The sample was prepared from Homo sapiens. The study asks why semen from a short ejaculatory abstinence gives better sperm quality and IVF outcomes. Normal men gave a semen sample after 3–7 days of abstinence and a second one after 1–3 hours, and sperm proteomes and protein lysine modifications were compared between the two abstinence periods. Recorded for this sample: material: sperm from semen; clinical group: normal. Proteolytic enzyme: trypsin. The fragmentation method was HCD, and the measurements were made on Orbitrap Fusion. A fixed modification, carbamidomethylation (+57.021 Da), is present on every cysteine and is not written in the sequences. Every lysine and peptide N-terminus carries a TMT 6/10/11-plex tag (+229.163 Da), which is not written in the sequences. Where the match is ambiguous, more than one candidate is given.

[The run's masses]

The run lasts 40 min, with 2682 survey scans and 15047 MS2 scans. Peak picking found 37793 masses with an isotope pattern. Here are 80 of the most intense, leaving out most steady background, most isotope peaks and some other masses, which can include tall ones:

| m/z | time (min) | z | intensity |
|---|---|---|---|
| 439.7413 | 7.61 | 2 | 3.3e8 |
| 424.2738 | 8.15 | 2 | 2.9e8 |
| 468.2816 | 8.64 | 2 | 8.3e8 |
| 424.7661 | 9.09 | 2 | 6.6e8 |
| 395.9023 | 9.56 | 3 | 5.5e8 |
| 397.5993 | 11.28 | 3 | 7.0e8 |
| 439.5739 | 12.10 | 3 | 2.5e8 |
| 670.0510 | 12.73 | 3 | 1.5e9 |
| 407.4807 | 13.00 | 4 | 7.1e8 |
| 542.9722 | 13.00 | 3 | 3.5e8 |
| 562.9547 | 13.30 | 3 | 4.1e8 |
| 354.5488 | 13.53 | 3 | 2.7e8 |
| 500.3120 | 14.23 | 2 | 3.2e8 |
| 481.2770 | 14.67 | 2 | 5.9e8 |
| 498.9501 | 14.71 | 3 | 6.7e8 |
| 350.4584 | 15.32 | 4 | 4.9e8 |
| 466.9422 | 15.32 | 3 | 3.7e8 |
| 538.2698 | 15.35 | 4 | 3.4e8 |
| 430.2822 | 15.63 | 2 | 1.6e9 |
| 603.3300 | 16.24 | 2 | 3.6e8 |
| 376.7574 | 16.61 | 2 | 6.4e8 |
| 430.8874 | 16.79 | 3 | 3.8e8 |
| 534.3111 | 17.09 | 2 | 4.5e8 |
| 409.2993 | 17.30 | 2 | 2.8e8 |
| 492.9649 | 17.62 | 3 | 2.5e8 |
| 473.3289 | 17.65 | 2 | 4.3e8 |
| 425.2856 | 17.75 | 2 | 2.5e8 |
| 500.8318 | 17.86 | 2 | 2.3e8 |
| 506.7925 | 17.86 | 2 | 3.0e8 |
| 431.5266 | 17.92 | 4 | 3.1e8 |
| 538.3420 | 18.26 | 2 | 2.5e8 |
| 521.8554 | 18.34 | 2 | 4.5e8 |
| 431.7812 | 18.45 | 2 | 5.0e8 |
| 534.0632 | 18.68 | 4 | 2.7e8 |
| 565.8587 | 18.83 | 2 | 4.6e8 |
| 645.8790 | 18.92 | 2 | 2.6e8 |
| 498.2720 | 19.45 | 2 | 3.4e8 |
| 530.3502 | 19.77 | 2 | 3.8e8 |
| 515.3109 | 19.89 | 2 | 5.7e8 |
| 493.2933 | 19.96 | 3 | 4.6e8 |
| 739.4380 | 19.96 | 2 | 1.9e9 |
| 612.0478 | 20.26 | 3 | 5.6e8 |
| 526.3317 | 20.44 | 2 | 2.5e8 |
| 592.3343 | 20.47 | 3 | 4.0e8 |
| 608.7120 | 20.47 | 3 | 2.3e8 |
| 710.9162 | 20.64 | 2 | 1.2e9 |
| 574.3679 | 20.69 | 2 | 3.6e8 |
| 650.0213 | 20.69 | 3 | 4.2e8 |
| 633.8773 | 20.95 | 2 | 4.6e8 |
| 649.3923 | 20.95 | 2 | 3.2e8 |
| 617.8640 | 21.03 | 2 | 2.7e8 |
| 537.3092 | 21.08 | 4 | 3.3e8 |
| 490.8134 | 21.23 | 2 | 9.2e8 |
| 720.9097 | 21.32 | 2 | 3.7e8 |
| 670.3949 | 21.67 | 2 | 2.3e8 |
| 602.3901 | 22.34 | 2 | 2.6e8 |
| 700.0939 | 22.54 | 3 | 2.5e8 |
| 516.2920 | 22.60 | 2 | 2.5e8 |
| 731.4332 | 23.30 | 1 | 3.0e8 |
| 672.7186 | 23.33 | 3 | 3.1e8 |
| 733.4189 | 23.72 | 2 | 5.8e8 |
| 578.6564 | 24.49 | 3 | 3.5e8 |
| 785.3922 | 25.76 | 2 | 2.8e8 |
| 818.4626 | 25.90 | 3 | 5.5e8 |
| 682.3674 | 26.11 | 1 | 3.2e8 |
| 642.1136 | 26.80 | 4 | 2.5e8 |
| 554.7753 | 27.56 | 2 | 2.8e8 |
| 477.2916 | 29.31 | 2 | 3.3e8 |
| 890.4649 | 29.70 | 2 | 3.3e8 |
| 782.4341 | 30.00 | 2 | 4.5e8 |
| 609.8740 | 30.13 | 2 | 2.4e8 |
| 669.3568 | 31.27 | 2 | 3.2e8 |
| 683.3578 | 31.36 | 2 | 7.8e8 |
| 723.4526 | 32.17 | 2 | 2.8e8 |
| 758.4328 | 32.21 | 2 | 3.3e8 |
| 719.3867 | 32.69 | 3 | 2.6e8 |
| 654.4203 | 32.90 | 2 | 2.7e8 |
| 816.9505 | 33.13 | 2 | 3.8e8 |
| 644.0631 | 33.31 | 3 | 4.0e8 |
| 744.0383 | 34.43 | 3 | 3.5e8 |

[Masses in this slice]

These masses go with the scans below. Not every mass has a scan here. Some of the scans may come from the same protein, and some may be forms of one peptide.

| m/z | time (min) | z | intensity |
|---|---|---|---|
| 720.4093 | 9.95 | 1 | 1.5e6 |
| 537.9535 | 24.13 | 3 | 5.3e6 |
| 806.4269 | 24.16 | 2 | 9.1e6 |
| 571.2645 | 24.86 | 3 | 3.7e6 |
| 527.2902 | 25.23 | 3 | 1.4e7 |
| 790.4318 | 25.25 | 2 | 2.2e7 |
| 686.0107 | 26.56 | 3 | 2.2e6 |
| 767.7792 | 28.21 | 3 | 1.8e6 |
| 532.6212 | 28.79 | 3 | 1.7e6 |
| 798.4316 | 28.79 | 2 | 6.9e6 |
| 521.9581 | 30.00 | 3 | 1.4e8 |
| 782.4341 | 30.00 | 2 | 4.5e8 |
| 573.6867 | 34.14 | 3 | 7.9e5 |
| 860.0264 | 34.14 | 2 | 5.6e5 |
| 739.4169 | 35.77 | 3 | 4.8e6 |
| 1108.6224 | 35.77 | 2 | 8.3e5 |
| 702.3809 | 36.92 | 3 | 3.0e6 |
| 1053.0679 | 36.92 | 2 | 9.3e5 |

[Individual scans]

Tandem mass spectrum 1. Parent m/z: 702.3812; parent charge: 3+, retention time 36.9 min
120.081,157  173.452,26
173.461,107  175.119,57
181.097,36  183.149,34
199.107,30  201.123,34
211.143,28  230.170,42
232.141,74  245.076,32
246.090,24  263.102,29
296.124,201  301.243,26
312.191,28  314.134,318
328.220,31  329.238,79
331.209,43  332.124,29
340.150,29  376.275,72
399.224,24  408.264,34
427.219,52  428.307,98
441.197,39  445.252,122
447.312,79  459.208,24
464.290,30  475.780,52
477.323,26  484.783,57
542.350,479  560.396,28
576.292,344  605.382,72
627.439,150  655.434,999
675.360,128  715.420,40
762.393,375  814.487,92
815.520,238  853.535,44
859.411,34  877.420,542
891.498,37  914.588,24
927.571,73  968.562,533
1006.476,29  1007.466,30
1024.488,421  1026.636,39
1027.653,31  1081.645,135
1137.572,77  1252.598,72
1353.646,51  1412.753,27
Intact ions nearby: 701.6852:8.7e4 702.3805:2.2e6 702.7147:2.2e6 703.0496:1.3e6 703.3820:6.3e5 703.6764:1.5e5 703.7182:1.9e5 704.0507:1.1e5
Call: VVNLPTDLFN(deam)SVMNVGR (very high)
Protein: Ropporin-1B (ROPN1B, Q9BZX4) (or a close relative)
Labelled peaks: 120.081 -> immonium F, 175.119 -> y_1, 181.097 -> int. PT-18, 183.149 -> int. LP-28, 199.107 -> int. PT, 211.143 -> int. LP, 230.170 -> cleaved tag, 232.141 -> y_2, 246.090 -> int. MN, 263.102 -> int. FN(deam), 296.124 -> int. PTD-18, 301.243 -> a_1, 312.191 -> int. LPT, 314.134 -> int. PTD, 329.238 -> b_1, 331.209 -> y_3, 427.219 -> int. LPTD, 428.307 -> b_2, 445.252 -> y_4, 542.350 -> b_3, 576.292 -> y_5, 627.439 -> a_4, 655.434 -> b_4, 675.360 -> y_6, 762.393 -> y_7, 853.535 -> b_6, 859.411 -> y_8-18, 877.420 -> y_8, 968.562 -> b_7, 1006.476 -> y_9-18, 1007.466 -> y_9-17, 1024.488 -> y_9, 1081.645 -> b_8, 1137.572 -> y_10, 1252.598 -> y_11, 1353.646 -> y_12, 1412.753 -> b_11-18

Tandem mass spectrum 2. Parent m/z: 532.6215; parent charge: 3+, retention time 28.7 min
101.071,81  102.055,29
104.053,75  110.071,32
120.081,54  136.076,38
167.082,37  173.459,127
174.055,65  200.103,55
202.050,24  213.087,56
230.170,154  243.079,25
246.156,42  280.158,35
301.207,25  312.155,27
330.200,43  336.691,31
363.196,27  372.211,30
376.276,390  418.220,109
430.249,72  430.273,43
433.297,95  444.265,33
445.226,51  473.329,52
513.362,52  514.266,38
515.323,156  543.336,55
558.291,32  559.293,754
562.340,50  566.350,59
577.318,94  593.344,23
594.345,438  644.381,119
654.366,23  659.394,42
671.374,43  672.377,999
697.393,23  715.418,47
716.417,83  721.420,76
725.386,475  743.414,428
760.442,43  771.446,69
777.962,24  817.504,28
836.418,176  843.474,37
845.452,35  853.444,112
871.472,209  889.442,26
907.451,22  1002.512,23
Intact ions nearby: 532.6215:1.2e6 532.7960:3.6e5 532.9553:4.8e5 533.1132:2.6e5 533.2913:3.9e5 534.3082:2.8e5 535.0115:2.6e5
Call: AEELAQMW(diox)K (high)
Protein: Ropporin-1B (ROPN1B, Q9BZX4) (or a close relative)
Labelled peaks: 101.071 -> immonium Q, 102.055 -> immonium E, 104.053 -> immonium M, 200.103 -> int. AQ, 230.170 -> cleaved tag, 301.207 -> b_1, 363.196 -> y_3^2+, 376.276 -> y_1, 430.249 -> b_2, 559.293 -> b_3, 577.318 -> y_2-17, 594.345 -> y_2, 644.381 -> a_4, 654.366 -> b_4-18, 672.377 -> b_4, 715.418 -> a_5, 725.386 -> y_3, 743.414 -> b_5, 836.418 -> y_4-17, 843.474 -> a_6, 853.444 -> y_4, 871.472 -> b_6, 907.451 -> y_5-17, 1002.512 -> b_7

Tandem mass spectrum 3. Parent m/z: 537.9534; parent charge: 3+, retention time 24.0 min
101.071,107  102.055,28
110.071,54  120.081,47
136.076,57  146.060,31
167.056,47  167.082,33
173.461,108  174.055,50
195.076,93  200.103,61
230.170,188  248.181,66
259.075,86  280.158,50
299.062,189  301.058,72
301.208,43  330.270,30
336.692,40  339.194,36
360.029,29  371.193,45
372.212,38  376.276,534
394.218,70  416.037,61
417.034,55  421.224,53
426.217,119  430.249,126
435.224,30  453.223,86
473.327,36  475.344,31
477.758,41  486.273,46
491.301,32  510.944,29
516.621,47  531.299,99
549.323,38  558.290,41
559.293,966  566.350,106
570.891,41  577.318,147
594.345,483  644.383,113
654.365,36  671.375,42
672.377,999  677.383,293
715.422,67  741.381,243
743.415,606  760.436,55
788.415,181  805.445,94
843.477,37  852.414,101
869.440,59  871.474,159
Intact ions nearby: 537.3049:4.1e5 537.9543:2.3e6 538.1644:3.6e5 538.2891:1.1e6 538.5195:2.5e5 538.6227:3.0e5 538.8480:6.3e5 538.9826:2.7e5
Compared with scan 2, this peptide measures about 16.00 Da heavier. Recurring here: scan 2's b_1, b_2, b_3, b_4, b_5, b_6, y_1 and y_2. Shifted by that mass, divided by the ion's charge: that scan's y_3 to 741.381, y_3^2+ to 371.193, y_4 to 869.440.
Call: AEELAQM(ox)W(diox)K (high)
Protein: Ropporin-1B (ROPN1B, Q9BZX4) (or a close relative)
Labelled peaks: 101.071 -> immonium Q, 102.055 -> immonium E, 200.103 -> int. AQ, 230.170 -> cleaved tag, 301.208 -> b_1, 339.194 -> y_3-64^2+, 371.193 -> y_3^2+, 376.276 -> y_1, 430.249 -> b_2, 435.224 -> y_4^2+, 516.621 -> p-64^3+, 531.299 -> a_3, 559.293 -> b_3, 577.318 -> y_2-17, 594.345 -> y_2, 644.383 -> a_4, 654.365 -> b_4-18, 672.377 -> b_4, 677.383 -> y_3-64, 715.422 -> a_5, 741.381 -> y_3, 743.415 -> b_5, 805.445 -> y_4-64, 843.477 -> a_6, 852.414 -> y_4-17, 869.440 -> y_4, 871.474 -> b_6

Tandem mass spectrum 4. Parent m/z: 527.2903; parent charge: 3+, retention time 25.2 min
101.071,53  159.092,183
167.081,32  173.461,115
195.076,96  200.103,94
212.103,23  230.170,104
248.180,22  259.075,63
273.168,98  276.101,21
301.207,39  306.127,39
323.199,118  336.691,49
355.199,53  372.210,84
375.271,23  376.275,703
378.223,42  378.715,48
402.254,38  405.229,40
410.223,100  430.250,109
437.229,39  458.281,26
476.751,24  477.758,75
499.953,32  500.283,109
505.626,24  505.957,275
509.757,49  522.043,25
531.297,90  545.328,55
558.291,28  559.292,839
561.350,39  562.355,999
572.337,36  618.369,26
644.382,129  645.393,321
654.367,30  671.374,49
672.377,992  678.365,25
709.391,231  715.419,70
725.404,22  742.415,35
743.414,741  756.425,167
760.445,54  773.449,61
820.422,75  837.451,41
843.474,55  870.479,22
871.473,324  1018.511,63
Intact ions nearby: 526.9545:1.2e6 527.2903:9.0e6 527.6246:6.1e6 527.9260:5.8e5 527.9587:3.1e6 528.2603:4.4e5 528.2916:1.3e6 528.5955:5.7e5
Relative to scan 3, the neutral mass is about 31.99 Da lighter. Recurring here: that scan's b_1, b_2, b_3, b_4, b_5, b_6 and y_1. Moved by the same mass, divided by the ion's charge: scan 3's y_2 to 562.355, y_3 to 709.391, y_3^2+ to 355.199, y_4 to 837.451.
Call: AEELAQM(ox)WK (very high)
Protein: Ropporin-1B (ROPN1B, Q9BZX4) (or a close relative)
Labelled peaks: 101.071 -> immonium Q, 159.092 -> immonium W, 200.103 -> int. AQ, 230.170 -> cleaved tag, 273.168 -> y_2-17^2+, 276.101 -> int. QM(ox), 301.207 -> b_1, 323.199 -> y_3-64^2+, 355.199 -> y_3^2+, 376.275 -> y_1, 402.254 -> a_2, 430.250 -> b_2, 505.957 -> p-64^3+, 531.297 -> a_3, 545.328 -> y_2-17, 559.292 -> b_3, 562.355 -> y_2, 644.382 -> a_4, 645.393 -> y_3-64, 654.367 -> b_4-18, 672.377 -> b_4, 709.391 -> y_3, 715.419 -> a_5, 725.404 -> b_5-18, 743.414 -> b_5, 773.449 -> y_4-64, 820.422 -> y_4-17, 837.451 -> y_4, 843.474 -> a_6, 871.473 -> b_6, 1018.511 -> b_7

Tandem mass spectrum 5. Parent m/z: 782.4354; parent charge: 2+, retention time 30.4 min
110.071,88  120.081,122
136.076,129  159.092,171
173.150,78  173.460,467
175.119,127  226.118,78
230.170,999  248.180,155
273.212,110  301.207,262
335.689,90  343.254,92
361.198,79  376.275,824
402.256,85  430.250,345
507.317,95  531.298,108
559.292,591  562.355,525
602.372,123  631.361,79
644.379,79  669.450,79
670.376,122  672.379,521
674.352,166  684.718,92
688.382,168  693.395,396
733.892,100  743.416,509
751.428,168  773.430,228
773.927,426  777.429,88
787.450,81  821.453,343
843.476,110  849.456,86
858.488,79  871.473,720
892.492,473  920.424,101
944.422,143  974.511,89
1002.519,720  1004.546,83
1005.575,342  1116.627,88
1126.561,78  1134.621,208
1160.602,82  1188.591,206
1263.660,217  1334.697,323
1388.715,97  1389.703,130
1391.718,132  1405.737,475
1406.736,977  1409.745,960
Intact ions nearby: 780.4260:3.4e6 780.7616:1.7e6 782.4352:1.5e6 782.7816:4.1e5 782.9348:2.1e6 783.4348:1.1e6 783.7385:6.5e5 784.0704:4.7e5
Relative to scan 4, the neutral mass is about 15.99 Da lighter. Shared peaks include scan 4's b_1, b_2, b_3, b_4, b_5, b_6, y_1 and y_2. Shifted by that mass: that scan's b_7 to 1002.519, y_3 to 693.395, y_4 to 821.453.
Call: AEELAQMWK (very high)
Protein: Ropporin-1B (ROPN1B, Q9BZX4) (or a close relative)
Labelled peaks: 159.092 -> immonium W, 230.170 -> cleaved tag, 273.212 -> a_1, 301.207 -> b_1, 376.275 -> y_1, 402.256 -> a_2, 430.250 -> b_2, 531.298 -> a_3, 559.292 -> b_3, 562.355 -> y_2, 644.379 -> a_4, 672.379 -> b_4, 693.395 -> y_3, 743.416 -> b_5, 773.430 -> p-18^2+, 773.927 -> p-17^2+, 821.453 -> y_4, 843.476 -> a_6, 871.473 -> b_6, 892.492 -> y_5, 974.511 -> a_7, 1002.519 -> b_7, 1005.575 -> y_6, 1134.621 -> y_7, 1160.602 -> a_8, 1188.591 -> b_8, 1263.660 -> y_8

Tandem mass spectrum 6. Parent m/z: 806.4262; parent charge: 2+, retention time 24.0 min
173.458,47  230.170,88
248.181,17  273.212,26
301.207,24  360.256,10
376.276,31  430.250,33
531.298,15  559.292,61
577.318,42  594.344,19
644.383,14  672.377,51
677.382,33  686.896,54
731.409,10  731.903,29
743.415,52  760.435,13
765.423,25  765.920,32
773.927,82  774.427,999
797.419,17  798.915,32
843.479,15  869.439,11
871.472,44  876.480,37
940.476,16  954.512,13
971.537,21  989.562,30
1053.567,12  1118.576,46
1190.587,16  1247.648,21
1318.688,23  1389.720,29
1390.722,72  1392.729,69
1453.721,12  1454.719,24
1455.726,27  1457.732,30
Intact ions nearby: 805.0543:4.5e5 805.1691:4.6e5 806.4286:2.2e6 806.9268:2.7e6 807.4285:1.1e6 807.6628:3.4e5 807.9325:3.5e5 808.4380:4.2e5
Same neutral mass as scan 3, at another charge and at about the same time. Shared peaks include that scan's b_2, b_3, b_4, b_5, b_6, y_1, y_2 and y_4.
Call: AEELAQM(ox)W(diox)K (high)
Protein: Ropporin-1B (ROPN1B, Q9BZX4) (or a close relative)
Labelled peaks: 230.170 -> cleaved tag, 273.212 -> a_1, 301.207 -> b_1, 376.276 -> y_1, 430.250 -> b_2, 531.298 -> a_3, 559.292 -> b_3, 577.318 -> y_2-17, 594.344 -> y_2, 644.383 -> a_4, 672.377 -> b_4, 677.382 -> y_3-64, 743.415 -> b_5, 774.427 -> p-64^2+, 797.419 -> p-18^2+, 843.479 -> a_6, 869.439 -> y_4, 871.472 -> b_6, 876.480 -> y_5-64, 940.476 -> y_5, 954.512 -> b_7-64, 989.562 -> y_6-64, 1053.567 -> y_6, 1247.648 -> y_8-64

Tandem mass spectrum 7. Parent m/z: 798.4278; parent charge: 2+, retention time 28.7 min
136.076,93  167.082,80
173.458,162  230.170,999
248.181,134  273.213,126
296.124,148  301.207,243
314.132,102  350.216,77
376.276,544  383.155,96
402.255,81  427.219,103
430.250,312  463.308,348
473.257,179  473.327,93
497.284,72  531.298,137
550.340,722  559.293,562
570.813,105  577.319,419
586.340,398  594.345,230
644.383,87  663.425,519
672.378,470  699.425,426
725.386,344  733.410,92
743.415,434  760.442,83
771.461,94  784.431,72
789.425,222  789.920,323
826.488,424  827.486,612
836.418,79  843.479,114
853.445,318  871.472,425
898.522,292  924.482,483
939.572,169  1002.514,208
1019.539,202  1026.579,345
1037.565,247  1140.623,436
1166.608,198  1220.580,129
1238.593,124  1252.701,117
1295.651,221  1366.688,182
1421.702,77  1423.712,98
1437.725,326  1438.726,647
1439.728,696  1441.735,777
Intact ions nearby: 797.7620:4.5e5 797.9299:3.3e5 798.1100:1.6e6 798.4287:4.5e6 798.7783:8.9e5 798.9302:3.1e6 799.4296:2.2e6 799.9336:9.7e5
The same neutral mass as scan 2, in a different charge state and at about the same time. Shared peaks include that scan's b_4, b_5, b_6, b_7, y_1, y_2, y_3 and y_4.
Call: AEELAQMW(diox)K (high)
Protein: Ropporin-1B (ROPN1B, Q9BZX4) (or a close relative)
Labelled peaks: 230.170 -> cleaved tag, 273.213 -> a_1, 301.207 -> b_1, 376.276 -> y_1, 402.255 -> a_2, 430.250 -> b_2, 531.298 -> a_3, 559.293 -> b_3, 577.319 -> y_2-17, 594.345 -> y_2, 644.383 -> a_4, 672.378 -> b_4, 725.386 -> y_3, 743.415 -> b_5, 789.425 -> p-18^2+, 789.920 -> p-17^2+, 836.418 -> y_4-17, 843.479 -> a_6, 853.445 -> y_4, 871.472 -> b_6, 924.482 -> y_5, 1002.514 -> b_7, 1037.565 -> y_6, 1166.608 -> y_7, 1220.580 -> b_8, 1295.651 -> y_8

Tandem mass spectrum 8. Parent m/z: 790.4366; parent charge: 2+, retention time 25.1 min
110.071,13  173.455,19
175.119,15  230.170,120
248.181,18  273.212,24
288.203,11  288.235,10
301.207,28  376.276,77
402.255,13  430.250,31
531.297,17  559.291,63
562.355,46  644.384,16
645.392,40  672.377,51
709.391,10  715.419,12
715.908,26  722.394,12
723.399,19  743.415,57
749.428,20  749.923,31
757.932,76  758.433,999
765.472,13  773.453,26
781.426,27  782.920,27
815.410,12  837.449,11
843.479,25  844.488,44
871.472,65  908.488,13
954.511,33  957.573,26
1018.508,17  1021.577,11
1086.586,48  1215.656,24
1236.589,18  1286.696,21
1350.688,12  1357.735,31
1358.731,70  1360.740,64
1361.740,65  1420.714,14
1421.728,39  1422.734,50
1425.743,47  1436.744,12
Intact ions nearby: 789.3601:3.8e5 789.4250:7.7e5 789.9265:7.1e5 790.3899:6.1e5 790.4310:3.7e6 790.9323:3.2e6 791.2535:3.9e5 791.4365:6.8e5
Same neutral mass as scan 4, at another charge and at about the same time. Recurring here: that scan's b_4, b_5, b_6, b_7, y_1, y_2, y_3 and y_4.
Call: AEELAQM(ox)WK (high)
Protein: Ropporin-1B (ROPN1B, Q9BZX4) (or a close relative)
Labelled peaks: 230.170 -> cleaved tag, 273.212 -> a_1, 301.207 -> b_1, 376.276 -> y_1, 402.255 -> a_2, 430.250 -> b_2, 531.297 -> a_3, 559.291 -> b_3, 562.355 -> y_2, 644.384 -> a_4, 645.392 -> y_3-64, 672.377 -> b_4, 709.391 -> y_3, 715.419 -> a_5, 743.415 -> b_5, 758.433 -> p-64^2+, 773.453 -> y_4-64, 781.426 -> p-18^2+, 837.449 -> y_4, 843.479 -> a_6, 844.488 -> y_5-64, 871.472 -> b_6, 908.488 -> y_5, 954.511 -> b_7-64, 957.573 -> y_6-64, 1018.508 -> b_7, 1021.577 -> y_6, 1215.656 -> y_8-64

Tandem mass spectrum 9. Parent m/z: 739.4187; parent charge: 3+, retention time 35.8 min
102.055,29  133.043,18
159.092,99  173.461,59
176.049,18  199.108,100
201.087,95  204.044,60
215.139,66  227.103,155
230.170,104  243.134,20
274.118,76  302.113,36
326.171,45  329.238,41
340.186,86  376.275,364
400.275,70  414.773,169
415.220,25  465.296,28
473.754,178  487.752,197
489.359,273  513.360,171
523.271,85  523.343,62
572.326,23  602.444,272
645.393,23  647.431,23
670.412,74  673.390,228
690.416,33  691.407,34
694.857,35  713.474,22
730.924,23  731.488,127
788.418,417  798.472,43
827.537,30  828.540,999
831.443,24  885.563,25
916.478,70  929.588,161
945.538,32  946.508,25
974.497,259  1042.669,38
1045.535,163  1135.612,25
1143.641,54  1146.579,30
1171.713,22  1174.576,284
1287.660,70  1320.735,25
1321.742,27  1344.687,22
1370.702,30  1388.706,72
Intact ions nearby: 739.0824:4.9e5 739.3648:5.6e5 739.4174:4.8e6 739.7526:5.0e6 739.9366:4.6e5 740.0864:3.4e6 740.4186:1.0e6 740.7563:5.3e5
Call: VALCN(deam)WAELTPELLK (very high)
Protein: Ropporin-1B (ROPN1B, Q9BZX4)
Labelled peaks: 102.055 -> immonium E, 133.043 -> immonium C(cam), 159.092 -> immonium W, 199.108 -> int. TP, 201.087 -> int. AE, 215.139 -> int. LT, 227.103 -> int. PE, 230.170 -> cleaved tag, 243.134 -> int. EL, 274.118 -> int. N(deam)W-28, 302.113 -> int. N(deam)W, 329.238 -> b_1, 340.186 -> int. PEL, 376.275 -> y_1, 400.275 -> b_2, 414.773 -> y_5^2+, 415.220 -> int. AELT, 465.296 -> y_6^2+, 489.359 -> y_2, 513.360 -> b_3, 602.444 -> y_3, 645.393 -> a_4, 673.390 -> b_4, 713.474 -> y_4-18, 731.488 -> y_4, 788.418 -> b_5, 828.540 -> y_5, 929.588 -> y_6, 946.508 -> a_6, 974.497 -> b_6, 1042.669 -> y_7, 1045.535 -> b_7, 1146.579 -> a_8, 1171.713 -> y_8, 1174.576 -> b_8, 1287.660 -> b_9, 1370.702 -> b_10-18, 1388.706 -> b_10

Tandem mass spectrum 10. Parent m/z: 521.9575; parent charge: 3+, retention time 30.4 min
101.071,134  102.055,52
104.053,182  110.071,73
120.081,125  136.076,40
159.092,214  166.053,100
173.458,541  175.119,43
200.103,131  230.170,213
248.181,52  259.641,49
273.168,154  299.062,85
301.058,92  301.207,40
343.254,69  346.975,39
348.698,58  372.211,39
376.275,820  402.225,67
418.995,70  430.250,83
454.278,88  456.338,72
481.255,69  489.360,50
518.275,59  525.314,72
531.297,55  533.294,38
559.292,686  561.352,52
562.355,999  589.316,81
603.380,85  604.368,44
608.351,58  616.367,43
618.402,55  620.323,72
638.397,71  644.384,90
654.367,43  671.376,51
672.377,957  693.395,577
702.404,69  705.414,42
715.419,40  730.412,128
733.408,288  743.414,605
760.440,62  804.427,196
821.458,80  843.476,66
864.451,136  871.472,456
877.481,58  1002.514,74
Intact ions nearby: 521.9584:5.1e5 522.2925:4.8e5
The same neutral mass as scan 5, in a different charge state and at about the same time. Recurring here: scan 5's b_4, b_5, b_6, b_7, y_1, y_2, y_3 and y_4.
Call: AEELAQMWK (very high)
Protein: Ropporin-1B (ROPN1B, Q9BZX4) (or a close relative)
Labelled peaks: 101.071 -> immonium Q, 102.055 -> immonium E, 104.053 -> immonium M, 159.092 -> immonium W, 200.103 -> int. AQ, 230.170 -> cleaved tag, 273.168 -> y_2-17^2+, 301.207 -> b_1, 376.275 -> y_1, 430.250 -> b_2, 531.297 -> a_3, 559.292 -> b_3, 562.355 -> y_2, 644.384 -> a_4, 654.367 -> b_4-18, 672.377 -> b_4, 693.395 -> y_3, 715.419 -> a_5, 743.414 -> b_5, 804.427 -> y_4-17, 821.458 -> y_4, 843.476 -> a_6, 871.472 -> b_6, 1002.514 -> b_7

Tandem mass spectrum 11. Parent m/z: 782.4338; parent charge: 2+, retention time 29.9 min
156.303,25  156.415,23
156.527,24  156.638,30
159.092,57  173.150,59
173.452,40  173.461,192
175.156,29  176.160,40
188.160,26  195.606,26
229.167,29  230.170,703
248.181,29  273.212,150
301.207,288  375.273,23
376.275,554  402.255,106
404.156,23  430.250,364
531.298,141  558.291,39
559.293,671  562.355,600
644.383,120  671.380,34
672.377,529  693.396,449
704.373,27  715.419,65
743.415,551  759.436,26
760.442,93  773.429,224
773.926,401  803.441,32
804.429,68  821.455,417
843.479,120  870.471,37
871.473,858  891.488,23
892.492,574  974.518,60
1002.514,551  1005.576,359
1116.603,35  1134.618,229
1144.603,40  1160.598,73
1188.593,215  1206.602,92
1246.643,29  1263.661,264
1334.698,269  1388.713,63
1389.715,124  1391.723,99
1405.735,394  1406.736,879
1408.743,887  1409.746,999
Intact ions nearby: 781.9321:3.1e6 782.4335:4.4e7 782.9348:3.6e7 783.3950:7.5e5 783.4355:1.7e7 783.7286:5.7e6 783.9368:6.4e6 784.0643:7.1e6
Same neutral mass as scan 10, in a different charge state. The peaks in common include that scan's b_4, b_5, b_6, b_7, y_1, y_2, y_3 and y_4.
Call: AEELAQMWK (very high)
Protein: Ropporin-1B (ROPN1B, Q9BZX4) (or a close relative)
Labelled peaks: 159.092 -> immonium W, 230.170 -> cleaved tag, 273.212 -> a_1, 301.207 -> b_1, 376.275 -> y_1, 402.255 -> a_2, 430.250 -> b_2, 531.298 -> a_3, 559.293 -> b_3, 562.355 -> y_2, 644.383 -> a_4, 672.377 -> b_4, 693.396 -> y_3, 715.419 -> a_5, 743.415 -> b_5, 773.429 -> p-18^2+, 773.926 -> p-17^2+, 803.441 -> y_4-18, 804.429 -> y_4-17, 821.455 -> y_4, 843.479 -> a_6, 871.473 -> b_6, 892.492 -> y_5, 974.518 -> a_7, 1002.514 -> b_7, 1005.576 -> y_6, 1116.603 -> y_7-18, 1134.618 -> y_7, 1160.598 -> a_8, 1188.593 -> b_8, 1246.643 -> y_8-17, 1263.661 -> y_8

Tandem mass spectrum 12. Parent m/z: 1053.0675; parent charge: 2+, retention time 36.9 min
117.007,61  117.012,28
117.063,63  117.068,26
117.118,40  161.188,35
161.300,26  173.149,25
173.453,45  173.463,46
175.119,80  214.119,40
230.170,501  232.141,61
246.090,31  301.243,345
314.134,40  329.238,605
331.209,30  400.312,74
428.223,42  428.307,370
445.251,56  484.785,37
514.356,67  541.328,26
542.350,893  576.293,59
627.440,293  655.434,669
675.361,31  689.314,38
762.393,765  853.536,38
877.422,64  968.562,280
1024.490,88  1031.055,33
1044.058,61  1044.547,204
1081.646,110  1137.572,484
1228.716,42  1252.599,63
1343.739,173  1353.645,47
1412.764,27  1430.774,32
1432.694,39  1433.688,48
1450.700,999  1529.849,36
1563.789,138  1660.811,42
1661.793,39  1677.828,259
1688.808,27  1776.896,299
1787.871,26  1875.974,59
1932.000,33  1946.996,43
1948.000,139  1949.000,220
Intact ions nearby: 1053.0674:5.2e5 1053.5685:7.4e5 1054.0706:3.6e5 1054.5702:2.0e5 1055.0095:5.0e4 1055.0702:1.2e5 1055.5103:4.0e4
The same neutral mass as scan 1, at another charge and at about the same time. Shared peaks include that scan's y_5, y_6, y_7, y_8, y_9, y_10, y_11 and y_12.
Call: VVNLPTDLFN(deam)SVMNVGR (very high)
Protein: Ropporin-1B (ROPN1B, Q9BZX4) (or a close relative)
Labelled peaks: 175.119 -> y_1, 214.119 -> int. VN, 230.170 -> cleaved tag, 232.141 -> y_2, 246.090 -> int. MN, 301.243 -> a_1, 314.134 -> int. PTD, 329.238 -> b_1, 331.209 -> y_3, 400.312 -> a_2, 428.223 -> y_4-17, 428.307 -> b_2, 445.251 -> y_4, 514.356 -> a_3, 542.350 -> b_3, 576.293 -> y_5, 627.440 -> a_4, 655.434 -> b_4, 675.361 -> y_6, 689.314 -> int. PTDLFN(deam), 762.393 -> y_7, 853.536 -> b_6, 877.422 -> y_8, 968.562 -> b_7, 1024.490 -> y_9, 1044.058 -> p-18^2+, 1044.547 -> p-17^2+, 1081.646 -> b_8, 1137.572 -> y_10, 1228.716 -> b_9, 1252.599 -> y_11, 1343.739 -> b_10, 1353.645 -> y_12, 1412.764 -> b_11-18, 1430.774 -> b_11, 1432.694 -> y_13-18, 1433.688 -> y_13-18 13C, 1450.700 -> y_13, 1529.849 -> b_12, 1563.789 -> y_14, 1660.811 -> y_15-17, 1677.828 -> y_15, 1776.896 -> y_16

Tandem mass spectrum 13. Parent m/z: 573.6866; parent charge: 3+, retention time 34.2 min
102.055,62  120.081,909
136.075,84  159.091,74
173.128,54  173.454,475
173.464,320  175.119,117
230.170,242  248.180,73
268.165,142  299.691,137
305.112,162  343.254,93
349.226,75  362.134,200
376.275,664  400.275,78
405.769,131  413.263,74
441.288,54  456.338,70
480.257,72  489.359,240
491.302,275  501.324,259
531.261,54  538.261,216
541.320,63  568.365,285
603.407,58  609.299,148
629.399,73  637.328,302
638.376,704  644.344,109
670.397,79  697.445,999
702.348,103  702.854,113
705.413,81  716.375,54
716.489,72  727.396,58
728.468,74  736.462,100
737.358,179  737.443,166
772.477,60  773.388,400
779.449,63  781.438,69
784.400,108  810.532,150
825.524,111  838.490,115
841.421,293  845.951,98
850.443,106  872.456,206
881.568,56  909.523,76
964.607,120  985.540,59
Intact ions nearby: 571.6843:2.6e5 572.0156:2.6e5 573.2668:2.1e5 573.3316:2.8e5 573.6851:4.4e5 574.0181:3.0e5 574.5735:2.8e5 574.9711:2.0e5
Call: ASLPVIATVFDK (very high)
Protein: Regulator of MON1-CCZ1 complex (RMC1, Q96DM3)
Labelled peaks: 120.081 -> immonium F, 230.170 -> cleaved tag, 376.275 -> y_1, 491.302 -> y_2, 501.324 -> b_3, 638.376 -> y_3, 697.445 -> b_5, 737.443 -> y_4, 810.532 -> b_6, 838.490 -> y_5, 881.568 -> b_7, 909.523 -> y_6, 964.607 -> b_8-18

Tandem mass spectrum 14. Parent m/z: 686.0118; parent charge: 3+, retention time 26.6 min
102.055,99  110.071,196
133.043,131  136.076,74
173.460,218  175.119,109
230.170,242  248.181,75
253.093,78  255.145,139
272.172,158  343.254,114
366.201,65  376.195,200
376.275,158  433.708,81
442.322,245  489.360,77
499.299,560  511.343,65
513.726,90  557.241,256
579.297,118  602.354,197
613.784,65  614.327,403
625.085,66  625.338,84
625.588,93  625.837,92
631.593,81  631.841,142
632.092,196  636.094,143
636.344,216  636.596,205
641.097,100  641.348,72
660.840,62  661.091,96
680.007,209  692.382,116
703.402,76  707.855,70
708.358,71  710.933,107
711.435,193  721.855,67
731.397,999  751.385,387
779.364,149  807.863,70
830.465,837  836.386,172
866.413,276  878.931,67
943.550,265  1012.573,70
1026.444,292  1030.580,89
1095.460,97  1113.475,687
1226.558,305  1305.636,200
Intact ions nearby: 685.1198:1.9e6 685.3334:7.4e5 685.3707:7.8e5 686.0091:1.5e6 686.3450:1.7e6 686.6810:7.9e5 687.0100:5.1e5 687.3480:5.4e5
Call: IVCEVLSCDHN(deam)GGLPR (very high)
Protein: Ropporin-1B (ROPN1B, Q9BZX4)
Labelled peaks: 102.055 -> immonium E, 110.071 -> immonium H, 133.043 -> immonium C(cam), 175.119 -> y_1, 230.170 -> cleaved tag, 253.093 -> int. DH, 255.145 -> y_2-17, 272.172 -> y_2, 343.254 -> b_1, 376.195 -> y_7^2+, 433.708 -> y_8^2+, 442.322 -> b_2, 499.299 -> y_5, 513.726 -> y_9^2+, 557.241 -> y_10^2+, 602.354 -> b_3, 613.784 -> y_11^2+, 614.327 -> y_6, 680.007 -> p-18^3+, 703.402 -> a_4, 721.855 -> b_10^2+, 731.397 -> b_4, 751.385 -> y_7, 779.364 -> b_11^2+, 830.465 -> b_5, 836.386 -> b_13^2+, 866.413 -> y_8, 943.550 -> b_6, 1012.573 -> b_7-18, 1026.444 -> y_9, 1030.580 -> b_7, 1095.460 -> y_10-18, 1113.475 -> y_10, 1226.558 -> y_11, 1305.636 -> b_9

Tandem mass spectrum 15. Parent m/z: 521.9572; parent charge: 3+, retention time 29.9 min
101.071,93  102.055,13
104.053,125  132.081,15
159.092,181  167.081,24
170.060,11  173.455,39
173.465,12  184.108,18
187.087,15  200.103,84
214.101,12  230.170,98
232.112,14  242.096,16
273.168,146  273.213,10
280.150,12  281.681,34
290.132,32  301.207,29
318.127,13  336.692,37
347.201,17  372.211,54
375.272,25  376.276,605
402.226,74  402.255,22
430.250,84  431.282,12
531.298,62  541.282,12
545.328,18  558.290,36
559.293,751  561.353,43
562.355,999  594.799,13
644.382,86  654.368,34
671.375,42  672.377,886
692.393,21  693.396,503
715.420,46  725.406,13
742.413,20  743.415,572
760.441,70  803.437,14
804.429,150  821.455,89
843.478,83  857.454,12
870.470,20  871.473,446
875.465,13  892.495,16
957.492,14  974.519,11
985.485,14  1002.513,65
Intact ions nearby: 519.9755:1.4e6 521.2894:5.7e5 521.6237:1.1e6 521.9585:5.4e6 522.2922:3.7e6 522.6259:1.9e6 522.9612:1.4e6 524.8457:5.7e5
Same precursor as scan 10. Shared peaks include scan 10's b_4, b_5, b_6, b_7, y_1, y_2, y_3 and y_4.
Call: AEELAQMWK (very high)
Protein: Ropporin-1B (ROPN1B, Q9BZX4) (or a close relative)
Labelled peaks: 101.071 -> immonium Q, 102.055 -> immonium E, 104.053 -> immonium M, 159.092 -> immonium W, 200.103 -> int. AQ, 230.170 -> cleaved tag, 273.168 -> y_2-17^2+, 273.213 -> a_1, 281.681 -> y_2^2+, 290.132 -> int. MW-28, 301.207 -> b_1, 318.127 -> int. MW, 347.201 -> y_3^2+, 376.276 -> y_1, 402.255 -> a_2, 430.250 -> b_2, 531.298 -> a_3, 541.282 -> b_3-18, 545.328 -> y_2-17, 559.293 -> b_3, 562.355 -> y_2, 644.382 -> a_4, 654.368 -> b_4-18, 672.377 -> b_4, 693.396 -> y_3, 715.420 -> a_5, 725.406 -> b_5-18, 743.415 -> b_5, 804.429 -> y_4-17, 821.455 -> y_4, 843.478 -> a_6, 871.473 -> b_6, 875.465 -> y_5-17, 892.495 -> y_5, 974.519 -> a_7, 985.485 -> b_7-17, 1002.513 -> b_7

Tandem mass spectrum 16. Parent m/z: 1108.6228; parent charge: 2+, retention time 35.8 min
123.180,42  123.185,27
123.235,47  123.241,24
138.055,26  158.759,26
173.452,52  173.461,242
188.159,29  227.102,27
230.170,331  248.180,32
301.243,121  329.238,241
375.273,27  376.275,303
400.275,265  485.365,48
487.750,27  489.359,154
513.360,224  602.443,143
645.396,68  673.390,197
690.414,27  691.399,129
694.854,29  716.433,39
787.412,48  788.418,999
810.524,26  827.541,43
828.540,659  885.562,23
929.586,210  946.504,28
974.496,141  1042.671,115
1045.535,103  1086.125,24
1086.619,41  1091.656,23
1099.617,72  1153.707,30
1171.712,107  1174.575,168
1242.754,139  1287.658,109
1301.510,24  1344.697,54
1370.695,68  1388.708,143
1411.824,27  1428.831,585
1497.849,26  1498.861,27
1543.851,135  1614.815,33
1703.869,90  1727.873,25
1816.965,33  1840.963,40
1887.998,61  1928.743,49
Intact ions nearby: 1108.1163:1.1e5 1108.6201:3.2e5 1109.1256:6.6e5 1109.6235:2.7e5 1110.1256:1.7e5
Same neutral mass as scan 9, at another charge and at about the same time. Recurring here: scan 9's b_10, y_1, y_2, y_3, y_5, y_6, y_7 and y_8.
Call: VALCN(deam)WAELTPELLK (very high)
Protein: Ropporin-1B (ROPN1B, Q9BZX4)
Labelled peaks: 227.102 -> int. PE, 230.170 -> cleaved tag, 301.243 -> a_1, 329.238 -> b_1, 376.275 -> y_1, 400.275 -> b_2, 485.365 -> a_3, 489.359 -> y_2, 513.360 -> b_3, 602.443 -> y_3, 645.396 -> a_4, 673.390 -> b_4, 788.418 -> b_5, 810.524 -> y_5-18, 828.540 -> y_5, 929.586 -> y_6, 946.504 -> a_6, 974.496 -> b_6, 1042.671 -> y_7, 1045.535 -> b_7, 1099.617 -> p-18^2+, 1153.707 -> y_8-18, 1171.712 -> y_8, 1174.575 -> b_8, 1242.754 -> y_9, 1287.658 -> b_9, 1370.695 -> b_10-18, 1388.708 -> b_10, 1428.831 -> y_10, 1543.851 -> y_11, 1614.815 -> b_12, 1727.873 -> b_13, 1816.965 -> y_13, 1840.963 -> b_14, 1887.998 -> y_14

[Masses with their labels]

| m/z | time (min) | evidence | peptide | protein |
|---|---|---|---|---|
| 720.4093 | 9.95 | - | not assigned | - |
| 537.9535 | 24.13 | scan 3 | AEELAQM(ox)W(diox)K | ROPN1B (or a close relative) |
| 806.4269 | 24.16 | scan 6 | AEELAQM(ox)W(diox)K | ROPN1B (or a close relative) |
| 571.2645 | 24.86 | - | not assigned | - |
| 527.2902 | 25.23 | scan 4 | AEELAQM(ox)WK | ROPN1B (or a close relative) |
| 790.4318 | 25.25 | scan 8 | AEELAQM(ox)WK | ROPN1B (or a close relative) |
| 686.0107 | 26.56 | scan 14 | IVCEVLSCDHN(deam)GGLPR | ROPN1B |
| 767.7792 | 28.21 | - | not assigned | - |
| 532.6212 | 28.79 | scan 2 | AEELAQMW(diox)K | ROPN1B (or a close relative) |
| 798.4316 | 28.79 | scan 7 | AEELAQMW(diox)K | ROPN1B (or a close relative) |
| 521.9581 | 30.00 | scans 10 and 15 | AEELAQMWK | ROPN1B (or a close relative) |
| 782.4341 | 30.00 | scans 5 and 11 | AEELAQMWK | ROPN1B (or a close relative) |
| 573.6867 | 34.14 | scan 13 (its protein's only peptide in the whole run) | ASLPVIATVFDK | RMC1 (rests on one peptide) |
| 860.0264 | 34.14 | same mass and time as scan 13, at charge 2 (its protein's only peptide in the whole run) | ASLPVIATVFDK | RMC1 (rests on one peptide) |
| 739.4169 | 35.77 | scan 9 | VALCN(deam)WAELTPELLK | ROPN1B |
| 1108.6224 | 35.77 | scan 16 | VALCN(deam)WAELTPELLK | ROPN1B |
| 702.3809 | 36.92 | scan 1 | VVNLPTDLFN(deam)SVMNVGR | ROPN1B (or a close relative) |
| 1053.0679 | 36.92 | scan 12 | VVNLPTDLFN(deam)SVMNVGR | ROPN1B (or a close relative) |

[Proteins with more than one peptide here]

- Scans 1, 2, 3, 4, 5, 6, 7, 8, 9, 10, 11, 12, 14, 15 and 16: 4 peptides of Ropporin-1B (ROPN1B, Q9BZX4). These scans cover residues 59-73, 87-112 and 140-155 of its 212 residues. 2 of the peptides could also come from a close relative.